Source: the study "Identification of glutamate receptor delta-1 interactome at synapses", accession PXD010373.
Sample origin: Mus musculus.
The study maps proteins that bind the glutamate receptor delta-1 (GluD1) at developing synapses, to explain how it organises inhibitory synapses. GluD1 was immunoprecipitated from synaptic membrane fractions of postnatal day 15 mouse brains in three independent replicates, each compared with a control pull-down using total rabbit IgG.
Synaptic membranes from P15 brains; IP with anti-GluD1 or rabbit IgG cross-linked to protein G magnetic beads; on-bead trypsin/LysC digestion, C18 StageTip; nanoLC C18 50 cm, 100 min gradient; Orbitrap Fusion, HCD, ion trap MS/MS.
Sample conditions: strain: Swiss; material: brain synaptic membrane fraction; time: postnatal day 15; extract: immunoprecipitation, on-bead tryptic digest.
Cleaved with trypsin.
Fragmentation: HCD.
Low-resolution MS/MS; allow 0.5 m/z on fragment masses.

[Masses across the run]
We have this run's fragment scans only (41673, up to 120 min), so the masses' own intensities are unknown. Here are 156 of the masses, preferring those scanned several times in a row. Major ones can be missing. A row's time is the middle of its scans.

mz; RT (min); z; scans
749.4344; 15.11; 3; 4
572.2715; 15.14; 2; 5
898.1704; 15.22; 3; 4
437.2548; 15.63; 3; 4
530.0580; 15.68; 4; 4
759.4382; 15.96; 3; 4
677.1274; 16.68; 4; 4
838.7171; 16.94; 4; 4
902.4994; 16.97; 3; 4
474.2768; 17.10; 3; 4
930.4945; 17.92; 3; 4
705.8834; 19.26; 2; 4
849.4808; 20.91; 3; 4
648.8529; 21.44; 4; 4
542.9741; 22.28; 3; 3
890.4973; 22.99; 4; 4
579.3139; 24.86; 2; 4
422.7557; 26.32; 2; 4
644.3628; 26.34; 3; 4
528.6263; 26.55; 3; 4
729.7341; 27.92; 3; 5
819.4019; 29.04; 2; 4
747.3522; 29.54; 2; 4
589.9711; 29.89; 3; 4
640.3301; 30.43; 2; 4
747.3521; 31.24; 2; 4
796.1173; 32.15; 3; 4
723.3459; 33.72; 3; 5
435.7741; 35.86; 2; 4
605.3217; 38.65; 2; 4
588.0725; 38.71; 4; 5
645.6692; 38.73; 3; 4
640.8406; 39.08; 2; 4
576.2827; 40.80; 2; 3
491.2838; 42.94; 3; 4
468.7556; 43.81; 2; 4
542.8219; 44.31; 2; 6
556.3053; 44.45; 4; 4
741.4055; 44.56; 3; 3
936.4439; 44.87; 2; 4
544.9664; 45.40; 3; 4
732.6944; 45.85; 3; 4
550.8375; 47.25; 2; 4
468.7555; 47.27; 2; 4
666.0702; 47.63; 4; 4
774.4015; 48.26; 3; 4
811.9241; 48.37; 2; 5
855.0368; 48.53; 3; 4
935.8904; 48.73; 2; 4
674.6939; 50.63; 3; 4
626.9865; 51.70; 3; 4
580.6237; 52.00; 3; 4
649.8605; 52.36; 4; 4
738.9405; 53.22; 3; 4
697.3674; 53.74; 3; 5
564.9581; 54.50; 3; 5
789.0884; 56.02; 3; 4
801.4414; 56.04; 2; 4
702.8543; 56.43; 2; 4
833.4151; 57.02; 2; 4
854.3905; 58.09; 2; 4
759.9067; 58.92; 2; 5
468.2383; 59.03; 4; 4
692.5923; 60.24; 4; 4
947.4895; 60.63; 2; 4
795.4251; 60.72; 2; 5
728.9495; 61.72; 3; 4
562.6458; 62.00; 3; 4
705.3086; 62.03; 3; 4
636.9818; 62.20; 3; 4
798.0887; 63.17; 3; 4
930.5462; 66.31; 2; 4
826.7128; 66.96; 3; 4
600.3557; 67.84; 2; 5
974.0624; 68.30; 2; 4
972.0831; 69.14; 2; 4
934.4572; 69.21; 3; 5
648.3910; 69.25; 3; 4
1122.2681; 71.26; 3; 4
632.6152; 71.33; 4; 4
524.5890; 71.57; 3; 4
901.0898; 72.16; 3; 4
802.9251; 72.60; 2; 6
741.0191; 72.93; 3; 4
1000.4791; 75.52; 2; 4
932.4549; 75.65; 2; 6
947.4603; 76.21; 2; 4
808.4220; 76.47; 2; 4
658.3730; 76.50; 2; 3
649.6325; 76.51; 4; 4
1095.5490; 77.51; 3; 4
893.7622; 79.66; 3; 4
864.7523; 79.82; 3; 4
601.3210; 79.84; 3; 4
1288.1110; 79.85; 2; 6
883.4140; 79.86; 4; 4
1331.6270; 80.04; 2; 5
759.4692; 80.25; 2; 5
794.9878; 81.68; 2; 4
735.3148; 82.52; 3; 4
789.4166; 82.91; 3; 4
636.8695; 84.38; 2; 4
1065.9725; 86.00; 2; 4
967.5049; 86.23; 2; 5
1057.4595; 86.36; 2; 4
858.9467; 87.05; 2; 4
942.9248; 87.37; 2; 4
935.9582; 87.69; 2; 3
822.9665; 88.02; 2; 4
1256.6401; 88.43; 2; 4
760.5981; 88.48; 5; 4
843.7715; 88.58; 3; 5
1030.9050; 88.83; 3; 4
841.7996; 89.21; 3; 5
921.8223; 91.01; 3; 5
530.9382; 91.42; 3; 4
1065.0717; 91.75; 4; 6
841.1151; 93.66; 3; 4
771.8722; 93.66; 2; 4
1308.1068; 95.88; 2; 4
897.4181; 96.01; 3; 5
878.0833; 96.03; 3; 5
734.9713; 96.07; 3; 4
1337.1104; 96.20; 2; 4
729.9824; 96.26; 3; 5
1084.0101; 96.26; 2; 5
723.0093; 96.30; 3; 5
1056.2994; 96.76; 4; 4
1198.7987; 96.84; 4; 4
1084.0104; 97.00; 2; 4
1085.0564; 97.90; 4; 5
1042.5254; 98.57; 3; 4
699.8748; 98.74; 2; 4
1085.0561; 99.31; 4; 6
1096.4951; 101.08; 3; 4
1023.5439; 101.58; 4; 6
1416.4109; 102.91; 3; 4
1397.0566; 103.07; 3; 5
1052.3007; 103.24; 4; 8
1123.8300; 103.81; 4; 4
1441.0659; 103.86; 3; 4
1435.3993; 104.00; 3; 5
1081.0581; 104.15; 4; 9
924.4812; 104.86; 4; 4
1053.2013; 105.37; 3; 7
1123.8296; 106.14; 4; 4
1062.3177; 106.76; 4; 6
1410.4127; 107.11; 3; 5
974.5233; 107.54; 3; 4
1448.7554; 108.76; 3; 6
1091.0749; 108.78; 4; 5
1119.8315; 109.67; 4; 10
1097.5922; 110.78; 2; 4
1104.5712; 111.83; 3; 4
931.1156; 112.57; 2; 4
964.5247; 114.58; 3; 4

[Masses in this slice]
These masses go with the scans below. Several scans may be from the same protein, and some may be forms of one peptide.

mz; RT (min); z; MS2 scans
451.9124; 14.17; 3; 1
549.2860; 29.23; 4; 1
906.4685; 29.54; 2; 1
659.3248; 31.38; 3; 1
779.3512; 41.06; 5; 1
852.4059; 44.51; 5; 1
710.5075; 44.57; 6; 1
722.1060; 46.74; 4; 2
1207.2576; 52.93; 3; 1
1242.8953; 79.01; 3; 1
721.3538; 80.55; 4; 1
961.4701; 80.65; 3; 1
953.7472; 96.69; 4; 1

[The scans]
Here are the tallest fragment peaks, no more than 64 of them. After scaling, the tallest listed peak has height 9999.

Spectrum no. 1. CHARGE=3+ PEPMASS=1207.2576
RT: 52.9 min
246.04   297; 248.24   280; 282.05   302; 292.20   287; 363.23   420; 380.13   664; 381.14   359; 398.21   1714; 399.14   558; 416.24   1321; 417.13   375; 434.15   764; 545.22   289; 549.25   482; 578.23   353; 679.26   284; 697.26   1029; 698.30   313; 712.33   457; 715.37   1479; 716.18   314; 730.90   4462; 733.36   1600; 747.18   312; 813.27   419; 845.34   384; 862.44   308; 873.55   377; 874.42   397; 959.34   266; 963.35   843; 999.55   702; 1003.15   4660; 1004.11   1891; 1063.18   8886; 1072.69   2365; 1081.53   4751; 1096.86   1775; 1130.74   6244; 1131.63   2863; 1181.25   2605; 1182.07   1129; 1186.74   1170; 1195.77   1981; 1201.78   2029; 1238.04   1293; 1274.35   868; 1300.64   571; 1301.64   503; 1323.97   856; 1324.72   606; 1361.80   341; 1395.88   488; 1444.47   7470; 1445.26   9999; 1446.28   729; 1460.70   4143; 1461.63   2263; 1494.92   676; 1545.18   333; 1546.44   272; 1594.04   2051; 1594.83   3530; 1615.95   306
Peptide call: SGTSTPTTPGSTAITPGTPPSYSSRTPGTPGTPSYPR
Confidence: fairly confident, 90%
Next best: -
Source protein: Microtubule-associated protein 2 (Map2, P20357)
Fragment annotation: b3 (246.04) | b5-H2O (416.24) | b5-H2O 13C (417.13) | b5 (434.15) | b8-H2O (715.37) | b8-H2O 13C (716.18) | b8 (733.36) | y16++ (862.44) | y8 (874.42) | y29+++ (963.35) | y19++ (1003.15) | y32+++ (1063.18) | y21++ (1081.53) | y33+++ (1096.86) | y22++ (1130.74) | y23++ (1181.25) | b25-H2O++ (1186.74) | b25++ (1195.77) | y24++ (1238.04) | y26++ (1323.97) | y28++ (1395.88) | y29++ (1444.47) | y30++ (1494.92) | y31++ (1545.18) | y32++ (1594.04) | b18 (1615.95)

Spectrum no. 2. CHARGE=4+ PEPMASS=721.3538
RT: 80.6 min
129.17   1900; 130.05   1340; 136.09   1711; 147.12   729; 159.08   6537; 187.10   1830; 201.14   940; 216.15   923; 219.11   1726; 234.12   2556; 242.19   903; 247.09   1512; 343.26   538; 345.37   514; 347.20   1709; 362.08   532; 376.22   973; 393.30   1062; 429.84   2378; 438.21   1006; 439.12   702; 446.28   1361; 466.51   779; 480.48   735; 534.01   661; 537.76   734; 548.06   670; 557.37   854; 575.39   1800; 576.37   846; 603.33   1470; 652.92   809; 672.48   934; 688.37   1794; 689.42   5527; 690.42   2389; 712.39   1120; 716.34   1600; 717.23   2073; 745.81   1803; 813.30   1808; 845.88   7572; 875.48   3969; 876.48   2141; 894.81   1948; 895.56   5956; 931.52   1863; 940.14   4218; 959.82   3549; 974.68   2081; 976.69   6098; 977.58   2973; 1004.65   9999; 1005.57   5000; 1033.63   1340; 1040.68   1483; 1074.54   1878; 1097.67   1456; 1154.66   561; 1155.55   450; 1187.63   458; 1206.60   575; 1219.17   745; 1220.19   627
Peptide call: LKDMDLSQYVIRGDDEEWNEVLSK
Confidence: confident, 99%
Next best: -
Source protein: RNA cytidine acetyltransferase (Nat10, Q8K224)
Fragment annotation: y1-H2O (129.17) | Y immonium (136.09) | y1 (147.12) | W immonium (159.08) | y2-H2O (216.15) | y2 (234.12) | b2 (242.19) | y6++ (345.37) | y3 (347.20) | y7++ (438.21) | y4 (446.28) | b8++ (466.51) | b9++ (548.06) | y5-H2O (557.37) | y5 (575.39) | y5 13C (576.37) | b5 (603.33) | y6-NH3 (672.48) | a6 or y17-H2O+++ (688.37) | y6 (689.42) | y6 13C (690.42) | b6 (716.34) | b20+++ (813.30) | y14++ (845.88) | y7 (875.48) | y7 13C (876.48) | y15++ (894.81) | b8 (931.52) | b16++ (940.14) | y16++ (976.69) | b17++ or y8 (1004.65) | y17++ (1040.68) | b18++ (1097.67) | b19++ (1154.66) | b20++ (1219.17)

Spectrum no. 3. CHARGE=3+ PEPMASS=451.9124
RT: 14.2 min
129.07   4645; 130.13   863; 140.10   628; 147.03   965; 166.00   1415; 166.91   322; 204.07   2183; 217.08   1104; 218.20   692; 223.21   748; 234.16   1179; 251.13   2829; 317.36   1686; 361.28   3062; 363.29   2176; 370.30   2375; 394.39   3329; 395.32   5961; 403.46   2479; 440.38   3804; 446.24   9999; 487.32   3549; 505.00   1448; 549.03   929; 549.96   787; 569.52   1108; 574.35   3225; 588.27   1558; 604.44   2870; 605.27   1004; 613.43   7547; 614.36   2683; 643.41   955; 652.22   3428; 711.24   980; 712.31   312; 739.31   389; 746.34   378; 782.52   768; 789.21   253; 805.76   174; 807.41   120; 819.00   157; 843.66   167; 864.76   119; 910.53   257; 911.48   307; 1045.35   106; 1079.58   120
Peptide call: KSEVQAHSPSRK
Confidence: confident, 99%
Next best: -
Source protein: Microtubule-associated protein 2 (Map2, P20357)
Fragment annotation: y1-H2O (129.07) | y1 (147.03) | a3 (317.36) | b11+++ or y11-H2O+++ (403.46) | prec-H2O+++ (446.24) | y4 (487.32) | y5 (574.35) | b11++ or y11-H2O++ (604.44) | y11++ (613.43) | b6 (643.41) | y6 (711.24) | y6 13C (712.31) | y7 (782.52) | y8 (910.53)

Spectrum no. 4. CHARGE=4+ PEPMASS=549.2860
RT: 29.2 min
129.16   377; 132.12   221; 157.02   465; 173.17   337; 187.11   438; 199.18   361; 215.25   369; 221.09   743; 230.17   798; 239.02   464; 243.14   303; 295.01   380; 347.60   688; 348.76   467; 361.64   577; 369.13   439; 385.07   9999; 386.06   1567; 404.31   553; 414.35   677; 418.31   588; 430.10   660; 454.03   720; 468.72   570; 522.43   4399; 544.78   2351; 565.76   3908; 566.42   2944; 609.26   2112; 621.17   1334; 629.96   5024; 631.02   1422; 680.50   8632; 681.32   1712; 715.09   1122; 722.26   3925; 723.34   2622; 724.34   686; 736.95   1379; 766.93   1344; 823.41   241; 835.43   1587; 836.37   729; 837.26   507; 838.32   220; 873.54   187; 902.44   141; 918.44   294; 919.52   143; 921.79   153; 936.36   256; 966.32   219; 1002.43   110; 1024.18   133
Peptide call: VDHGAEIITQSPSRSSVASPR
Confidence: confident, 99%
Next best: -
Source protein: Microtubule-associated protein 2 (Map2, P20357)
Fragment annotation: y1-H2O (157.02) | a2 (187.11) | b2 (215.25) | b7++ (361.64) | b8++ (418.31) | b9++ (468.72) | y10++ (522.43) | prec-H2O++++ (544.78) | y11++ (565.76) | b6 (609.26) | y12-H2O++ or y12-NH3++ (621.17) | y12++ (629.96) | y13++ (680.50) | b7 (722.26) | y14++ (736.95) | b8 (835.43) | b8 13C (836.37) | b9 (936.36)

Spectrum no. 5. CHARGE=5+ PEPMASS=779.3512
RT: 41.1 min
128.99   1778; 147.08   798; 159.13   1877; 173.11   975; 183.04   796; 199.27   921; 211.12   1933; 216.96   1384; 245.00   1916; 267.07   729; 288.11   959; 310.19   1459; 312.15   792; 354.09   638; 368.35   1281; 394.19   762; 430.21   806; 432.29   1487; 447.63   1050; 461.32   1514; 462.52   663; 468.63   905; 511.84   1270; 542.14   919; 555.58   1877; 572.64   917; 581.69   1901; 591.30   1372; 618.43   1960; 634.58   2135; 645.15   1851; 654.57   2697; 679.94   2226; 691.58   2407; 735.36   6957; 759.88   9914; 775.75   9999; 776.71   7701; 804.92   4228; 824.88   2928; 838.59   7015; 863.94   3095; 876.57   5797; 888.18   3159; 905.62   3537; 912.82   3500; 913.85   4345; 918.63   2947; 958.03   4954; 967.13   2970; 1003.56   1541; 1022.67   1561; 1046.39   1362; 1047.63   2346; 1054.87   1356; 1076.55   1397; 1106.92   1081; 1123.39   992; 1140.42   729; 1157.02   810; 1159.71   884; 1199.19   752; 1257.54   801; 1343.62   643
Peptide call: DEGKAPHWTSASLTEAAAHPHS[Phospho]PEMKDQGGAGEGLSR
Confidence: leaning, 75%
Next best: -
Source protein: Microtubule-associated protein 2 (Map2, P20357), if the peptide is right
Fragment annotation: W immonium (159.13) | a2 or y4++ (216.96) | b2 (245.00) | b7++ (368.35) | b4 (430.21) | y4 (432.29) | b8++ (461.32) | b9++ (511.84) | b10++ (555.58) | y6 (618.43) | b12++ (634.58) | y18+++ (645.15) | b19+++ (654.57) | b7 (735.36) | prec-H3PO4^5 (759.88) | prec-H2O^5 (775.75) | y23+++ (804.92) | y24+++ (838.59) | b18++ (912.82) | y28+++ or y18-H2O++ (958.03) | y18++ (967.13) | y11 (1046.39) | y21++ (1106.92) | y24++ (1257.54) | y27-H3PO4++ (1343.62)

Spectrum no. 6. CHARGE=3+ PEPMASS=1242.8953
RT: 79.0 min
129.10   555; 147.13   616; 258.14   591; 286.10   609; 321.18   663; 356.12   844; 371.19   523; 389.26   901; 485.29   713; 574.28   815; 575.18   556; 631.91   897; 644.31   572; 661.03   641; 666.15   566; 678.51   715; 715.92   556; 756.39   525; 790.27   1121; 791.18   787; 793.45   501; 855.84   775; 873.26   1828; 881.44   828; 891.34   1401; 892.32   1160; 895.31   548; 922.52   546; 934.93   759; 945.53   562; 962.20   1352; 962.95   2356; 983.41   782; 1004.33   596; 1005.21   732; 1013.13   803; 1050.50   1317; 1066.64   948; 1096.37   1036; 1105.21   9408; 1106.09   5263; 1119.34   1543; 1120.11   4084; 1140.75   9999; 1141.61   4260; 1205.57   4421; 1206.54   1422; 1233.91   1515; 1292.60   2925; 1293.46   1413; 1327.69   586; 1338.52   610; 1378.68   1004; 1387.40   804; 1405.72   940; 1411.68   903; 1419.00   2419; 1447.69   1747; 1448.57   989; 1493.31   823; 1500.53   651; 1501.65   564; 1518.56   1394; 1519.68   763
Peptide call: SQASEASETPMAASVAPSTPEEYLSGPEEDTSTLEK
Confidence: confident, 99%
Next best: -
Source protein: Melanoma-associated antigen H1 (Mageh1, Q9NWG9)
Fragment annotation: y1-H2O (129.10) | y1 (147.13) | y2-H2O (258.14) | b4-H2O (356.12) | y3-H2O (371.19) | y3 (389.26) | b5-H2O (485.29) | b6 (574.28) | b7-NH3 (644.31) | y6 (678.51) | b8 (790.27) | y7 (793.45) | b9-H2O (873.26) | b9 (891.34) | y8 (922.52) | y18++ (1013.13) | y20++ (1105.21) | b11 (1119.34) | y21++ (1140.75) | y11 (1205.57) | y11 13C (1206.54) | y23++ (1233.91) | y12 (1292.60) | y12 13C (1293.46) | b27++ (1338.52) | y13 (1405.72) | y27++ (1419.00) | b15 (1447.69) | b15 13C (1448.57) | b16 (1518.56) | b16 13C (1519.68)

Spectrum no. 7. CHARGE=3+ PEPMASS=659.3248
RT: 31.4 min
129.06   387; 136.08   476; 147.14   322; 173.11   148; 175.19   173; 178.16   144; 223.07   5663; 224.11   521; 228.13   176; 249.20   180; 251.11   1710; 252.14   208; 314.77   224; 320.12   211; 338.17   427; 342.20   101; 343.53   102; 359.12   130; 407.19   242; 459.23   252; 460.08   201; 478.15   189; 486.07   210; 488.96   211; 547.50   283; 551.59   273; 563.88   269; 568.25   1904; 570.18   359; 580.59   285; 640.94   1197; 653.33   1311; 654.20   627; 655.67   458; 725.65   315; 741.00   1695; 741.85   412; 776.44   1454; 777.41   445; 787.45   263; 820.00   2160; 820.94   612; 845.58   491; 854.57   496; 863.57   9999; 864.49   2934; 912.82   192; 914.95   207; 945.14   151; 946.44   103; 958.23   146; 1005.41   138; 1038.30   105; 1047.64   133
Peptide call: SYSSASLASARDVTSSTSAK
Confidence: fairly confident, 90%
Next best: -
Source protein: UPF0688 protein C1orf174 homolog (Q80WR5)
Fragment annotation: y1-H2O (129.06) | Y immonium (136.08) | y1 (147.14) | a2 (223.07) | b2 (251.11) | b3-H2O (320.12) | b3 (338.17) | b4-H2O (407.19) | y13++ (640.94) | prec-H2O+++ (653.33) | y15++ (741.00) | y16++ (776.44) | y17++ (820.00) | y18++ (863.57)

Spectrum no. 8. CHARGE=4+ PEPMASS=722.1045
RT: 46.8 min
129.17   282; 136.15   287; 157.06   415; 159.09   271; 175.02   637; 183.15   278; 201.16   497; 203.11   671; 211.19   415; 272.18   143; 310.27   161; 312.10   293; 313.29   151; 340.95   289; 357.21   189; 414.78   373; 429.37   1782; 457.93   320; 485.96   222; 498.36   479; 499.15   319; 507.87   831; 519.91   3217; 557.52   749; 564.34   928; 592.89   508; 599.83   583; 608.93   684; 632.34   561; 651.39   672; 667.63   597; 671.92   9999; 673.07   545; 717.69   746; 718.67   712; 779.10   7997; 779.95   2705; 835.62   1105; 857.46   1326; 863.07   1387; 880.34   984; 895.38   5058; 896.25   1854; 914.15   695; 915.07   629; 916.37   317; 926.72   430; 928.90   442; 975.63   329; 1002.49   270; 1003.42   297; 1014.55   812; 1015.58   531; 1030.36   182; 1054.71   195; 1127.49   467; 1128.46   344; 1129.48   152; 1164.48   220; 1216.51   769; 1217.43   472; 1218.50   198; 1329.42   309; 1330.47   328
Peptide call: SDPGWERSDSVLPASHGHLPQAGSLER
Confidence: confident, 99%
Next best: -
Source protein: Misshapen-like kinase 1 (Mink1, Q9JM52)
Fragment annotation: y1-H2O (157.06) | W immonium (159.09) | b2 (203.11) | b4 (357.21) | b7++ (414.78) | y8++ (429.37) | y15+++ (519.91) | b11++ (608.93) | y6 (632.34) | y12++ (651.39) | b6 (671.92) | b6 13C (673.07) | prec-H2O++++ (717.69) | y15++ (779.10) | y16++ (835.62) | y8 (857.46) | y24+++ (863.07) | y25+++ (895.38) | b9 (1030.36) | b21++ (1127.49) | y11 (1164.48) | b11 (1216.51) | b11 13C (1217.43) | b12 (1329.42)

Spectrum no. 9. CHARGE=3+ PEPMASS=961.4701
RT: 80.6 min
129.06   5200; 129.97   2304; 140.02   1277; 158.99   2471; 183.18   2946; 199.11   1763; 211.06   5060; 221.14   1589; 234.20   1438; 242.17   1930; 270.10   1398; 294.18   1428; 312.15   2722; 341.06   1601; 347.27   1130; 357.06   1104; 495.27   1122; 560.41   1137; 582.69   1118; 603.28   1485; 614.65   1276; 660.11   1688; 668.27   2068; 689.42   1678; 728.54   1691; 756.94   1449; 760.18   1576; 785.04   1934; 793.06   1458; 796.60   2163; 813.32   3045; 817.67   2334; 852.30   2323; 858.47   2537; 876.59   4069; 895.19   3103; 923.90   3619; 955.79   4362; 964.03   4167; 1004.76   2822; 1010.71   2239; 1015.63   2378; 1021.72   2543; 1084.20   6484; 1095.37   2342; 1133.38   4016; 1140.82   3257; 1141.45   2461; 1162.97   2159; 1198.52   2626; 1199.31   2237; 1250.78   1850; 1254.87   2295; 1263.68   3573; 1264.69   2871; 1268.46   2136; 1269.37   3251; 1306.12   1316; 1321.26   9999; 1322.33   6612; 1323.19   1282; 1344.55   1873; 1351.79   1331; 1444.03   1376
The same neutral mass as scan 2, in a different charge state and at about the same time. Shared peaks include that scan's b2, b5, b20+++, y2, y3, y6 and y15++.
Peptide call: LKDMDLSQYVIRGDDEEWNEVLSK
Confidence: confident, 99%
Next best: -
Source protein: RNA cytidine acetyltransferase (Nat10, Q8K224)
Fragment annotation: y1-H2O (129.06) | W immonium (158.99) | y2 (234.20) | b2 (242.17) | y3 (347.27) | b3 (357.06) | b5 (603.28) | y6 (689.42) | b20+++ (813.32) | y7-NH3 (858.47) | y15++ (895.19) | y23+++ (923.90) | prec-H2O+++ (955.79) | b17++ (1004.76) | y18++ (1084.20) | y9 (1133.38) | y19++ (1140.82) | y20++ (1198.52) | y21++ (1263.68) | b21++ (1268.46) | y22++ (1321.26)

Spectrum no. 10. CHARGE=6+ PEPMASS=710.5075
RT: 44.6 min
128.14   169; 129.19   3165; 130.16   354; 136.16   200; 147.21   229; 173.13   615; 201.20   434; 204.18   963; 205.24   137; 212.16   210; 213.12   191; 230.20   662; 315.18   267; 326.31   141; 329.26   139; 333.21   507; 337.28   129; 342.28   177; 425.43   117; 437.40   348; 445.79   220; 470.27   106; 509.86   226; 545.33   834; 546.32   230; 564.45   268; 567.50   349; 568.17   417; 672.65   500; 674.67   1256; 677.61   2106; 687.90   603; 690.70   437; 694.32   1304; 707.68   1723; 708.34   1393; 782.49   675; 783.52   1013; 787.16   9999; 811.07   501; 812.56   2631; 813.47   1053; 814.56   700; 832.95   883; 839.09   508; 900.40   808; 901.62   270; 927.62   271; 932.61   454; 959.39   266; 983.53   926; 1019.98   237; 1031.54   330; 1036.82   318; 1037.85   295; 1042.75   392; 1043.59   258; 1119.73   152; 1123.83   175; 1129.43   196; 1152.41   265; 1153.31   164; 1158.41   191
Peptide call: VTKPDLVHQEAVDKEESYESSGEHESLTMESLKPDEGK
Confidence: confident, 98%
Next best: -
Source protein: Microtubule-associated protein 2 (Map2, P20357)
Fragment annotation: y1-H2O (129.19) | Y immonium (136.16) | y1 (147.21) | a2 (173.13) | b2 (201.20) | y2 (204.18) | y3-H2O (315.18) | b3 (329.26) | y3 (333.21) | b8++ (445.79) | b9++ (509.86) | y5 (545.33) | y5 13C (546.32) | y10++ (567.50) | y12++ (674.67) | prec-H2O^6 (707.68) | y14++ (782.49) | y24+++ (900.40)

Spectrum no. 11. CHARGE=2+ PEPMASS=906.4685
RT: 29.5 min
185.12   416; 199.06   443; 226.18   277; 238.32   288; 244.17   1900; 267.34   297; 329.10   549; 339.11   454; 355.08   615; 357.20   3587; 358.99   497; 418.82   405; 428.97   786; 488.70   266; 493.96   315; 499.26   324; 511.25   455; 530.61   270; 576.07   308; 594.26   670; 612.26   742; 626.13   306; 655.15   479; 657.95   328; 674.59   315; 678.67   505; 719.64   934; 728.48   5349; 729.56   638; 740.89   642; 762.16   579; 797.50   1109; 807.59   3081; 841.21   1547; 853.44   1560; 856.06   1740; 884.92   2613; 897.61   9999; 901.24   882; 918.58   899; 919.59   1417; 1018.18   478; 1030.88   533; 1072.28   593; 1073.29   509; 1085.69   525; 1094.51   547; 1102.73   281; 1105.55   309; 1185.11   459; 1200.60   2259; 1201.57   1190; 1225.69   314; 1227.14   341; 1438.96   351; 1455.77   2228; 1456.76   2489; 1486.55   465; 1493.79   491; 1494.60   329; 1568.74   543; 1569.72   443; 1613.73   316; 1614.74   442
Peptide call: TPGTPGTPSYPRTPGTPK
Confidence: fairly confident, 90%
Next best: -
Source protein: Microtubule-associated protein 2 (Map2, P20357)
Fragment annotation: b2 (199.06) | y2-H2O (226.18) | y2 (244.17) | a4 (329.10) | b4-H2O (339.11) | b4 (357.20) | y5 (499.26) | b6 (511.25) | b7-H2O (594.26) | b7 (612.26) | y14-H2O++ (719.64) | y14++ (728.48) | y16++ (807.59) | y8 (853.44) | y17++ (856.06) | prec-H2O++ (897.61) | y10-H2O (1085.69) | y11 (1200.60) | y11 13C (1201.57) | y14 (1455.77) | y14 13C (1456.76) | b16 (1568.74) | b16 13C (1569.72) | y16 (1613.73)

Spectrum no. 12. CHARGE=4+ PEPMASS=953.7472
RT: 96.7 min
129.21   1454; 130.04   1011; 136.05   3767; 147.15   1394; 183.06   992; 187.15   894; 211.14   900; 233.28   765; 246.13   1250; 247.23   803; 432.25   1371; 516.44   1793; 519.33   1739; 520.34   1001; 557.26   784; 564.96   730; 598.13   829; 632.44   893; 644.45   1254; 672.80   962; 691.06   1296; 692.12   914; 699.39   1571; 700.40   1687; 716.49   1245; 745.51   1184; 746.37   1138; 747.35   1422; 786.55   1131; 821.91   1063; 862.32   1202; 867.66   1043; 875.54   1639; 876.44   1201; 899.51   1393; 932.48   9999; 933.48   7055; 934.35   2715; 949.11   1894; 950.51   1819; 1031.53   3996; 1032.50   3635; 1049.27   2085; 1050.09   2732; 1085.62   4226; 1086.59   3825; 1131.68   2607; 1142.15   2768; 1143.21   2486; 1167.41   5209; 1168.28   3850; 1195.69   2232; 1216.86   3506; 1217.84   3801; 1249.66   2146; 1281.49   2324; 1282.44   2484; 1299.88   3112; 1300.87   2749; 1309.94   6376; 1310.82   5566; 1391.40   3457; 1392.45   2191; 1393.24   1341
Peptide call: ADKVADVSISEVTTLLGNVHSPVVEGYVGENISGEVK
Confidence: confident, 99%
Next best: -
Source protein: Microtubule-associated protein 2 (Map2, P20357)
Fragment annotation: Y immonium (136.05) | y1 (147.15) | b2 (187.15) | y2 (246.13) | y4 (432.25) | y10++ (516.44) | y5 (519.33) | y11++ (598.13) | y6 (632.44) | y13++ (691.06) | b7 (699.39) | b22+++ (745.51) | b8 (786.55) | b16++ (821.91) | y8 (875.54) | b9 (899.51) | y9 (932.48) | y9 13C (933.48) | y18++ (950.51) | y10 (1031.53) | y21++ (1085.62) | y22++ (1142.15) | b23++ (1167.41) | b24++ (1216.86) | b25++ (1281.49) | y25++ (1299.88) | b26++ (1309.94) | b27++ (1391.40)

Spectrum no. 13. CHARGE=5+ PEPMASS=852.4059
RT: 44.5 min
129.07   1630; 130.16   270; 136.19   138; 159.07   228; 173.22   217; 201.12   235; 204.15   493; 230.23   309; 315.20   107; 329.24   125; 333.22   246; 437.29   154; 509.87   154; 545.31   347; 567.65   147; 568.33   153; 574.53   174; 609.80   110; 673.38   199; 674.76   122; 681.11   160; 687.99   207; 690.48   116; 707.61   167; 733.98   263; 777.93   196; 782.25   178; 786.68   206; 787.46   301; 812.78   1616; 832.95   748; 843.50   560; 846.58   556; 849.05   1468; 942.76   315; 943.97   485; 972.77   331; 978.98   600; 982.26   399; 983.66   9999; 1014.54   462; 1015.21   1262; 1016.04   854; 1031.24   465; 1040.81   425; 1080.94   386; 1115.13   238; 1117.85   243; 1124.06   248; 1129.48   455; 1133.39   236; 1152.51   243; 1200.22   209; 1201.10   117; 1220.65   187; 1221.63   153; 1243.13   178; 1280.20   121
The same neutral mass as scan 10, at another charge and at about the same time. Shared peaks include scan 10's b2, y2, y3 and y5.
Peptide call: VTKPDLVHQEAVDKEESYESSGEHESLTMESLKPDEGK
Confidence: confident, 99%
Next best: -
Source protein: Microtubule-associated protein 2 (Map2, P20357)
Fragment annotation: y1-H2O (129.07) | a2 (173.22) | b2 (201.12) | y2 (204.15) | y3 (333.22) | y5 (545.31) | prec-H2O^5 (849.05) | y17++ (943.97) | y19++ (1031.24) | y10 (1133.39)

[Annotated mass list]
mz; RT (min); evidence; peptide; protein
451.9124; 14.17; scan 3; KSEVQAHSPSRK; Map2
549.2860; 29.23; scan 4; VDHGAEIITQSPSRSSVASPR; Map2
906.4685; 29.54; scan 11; TPGTPGTPSYPRTPGTPK; Map2
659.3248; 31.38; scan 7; SYSSASLASARDVTSSTSAK; UPF0688 protein C1orf174 homolog (Q80WR5)
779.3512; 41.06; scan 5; DEGKAPHWTSASLTEAAAHPHS[Phospho]PEMKDQGGAGEGLSR (uncertain); Map2, if the peptide is right
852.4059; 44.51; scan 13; VTKPDLVHQEAVDKEESYESSGEHESLTMESLKPDEGK; Map2
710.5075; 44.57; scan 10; VTKPDLVHQEAVDKEESYESSGEHESLTMESLKPDEGK; Map2
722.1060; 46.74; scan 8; SDPGWERSDSVLPASHGHLPQAGSLER; Mink1
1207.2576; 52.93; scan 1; SGTSTPTTPGSTAITPGTPPSYSSRTPGTPGTPSYPR; Map2
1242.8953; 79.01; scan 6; SQASEASETPMAASVAPSTPEEYLSGPEEDTSTLEK; Mageh1
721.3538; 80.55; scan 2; LKDMDLSQYVIRGDDEEWNEVLSK; Nat10
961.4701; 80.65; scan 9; LKDMDLSQYVIRGDDEEWNEVLSK; Nat10
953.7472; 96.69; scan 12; ADKVADVSISEVTTLLGNVHSPVVEGYVGENISGEVK; Map2

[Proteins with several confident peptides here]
- Scans 1, 3, 4, 10, 11, 12 and 13: 6 peptides of Microtubule-associated protein 2 (Map2, P20357). These scans cover residues 375-411, 1120-1157, 1478-1489, 1592-1634 and 1773-1793 of its 1828 residues. Scan 5 may belong here too.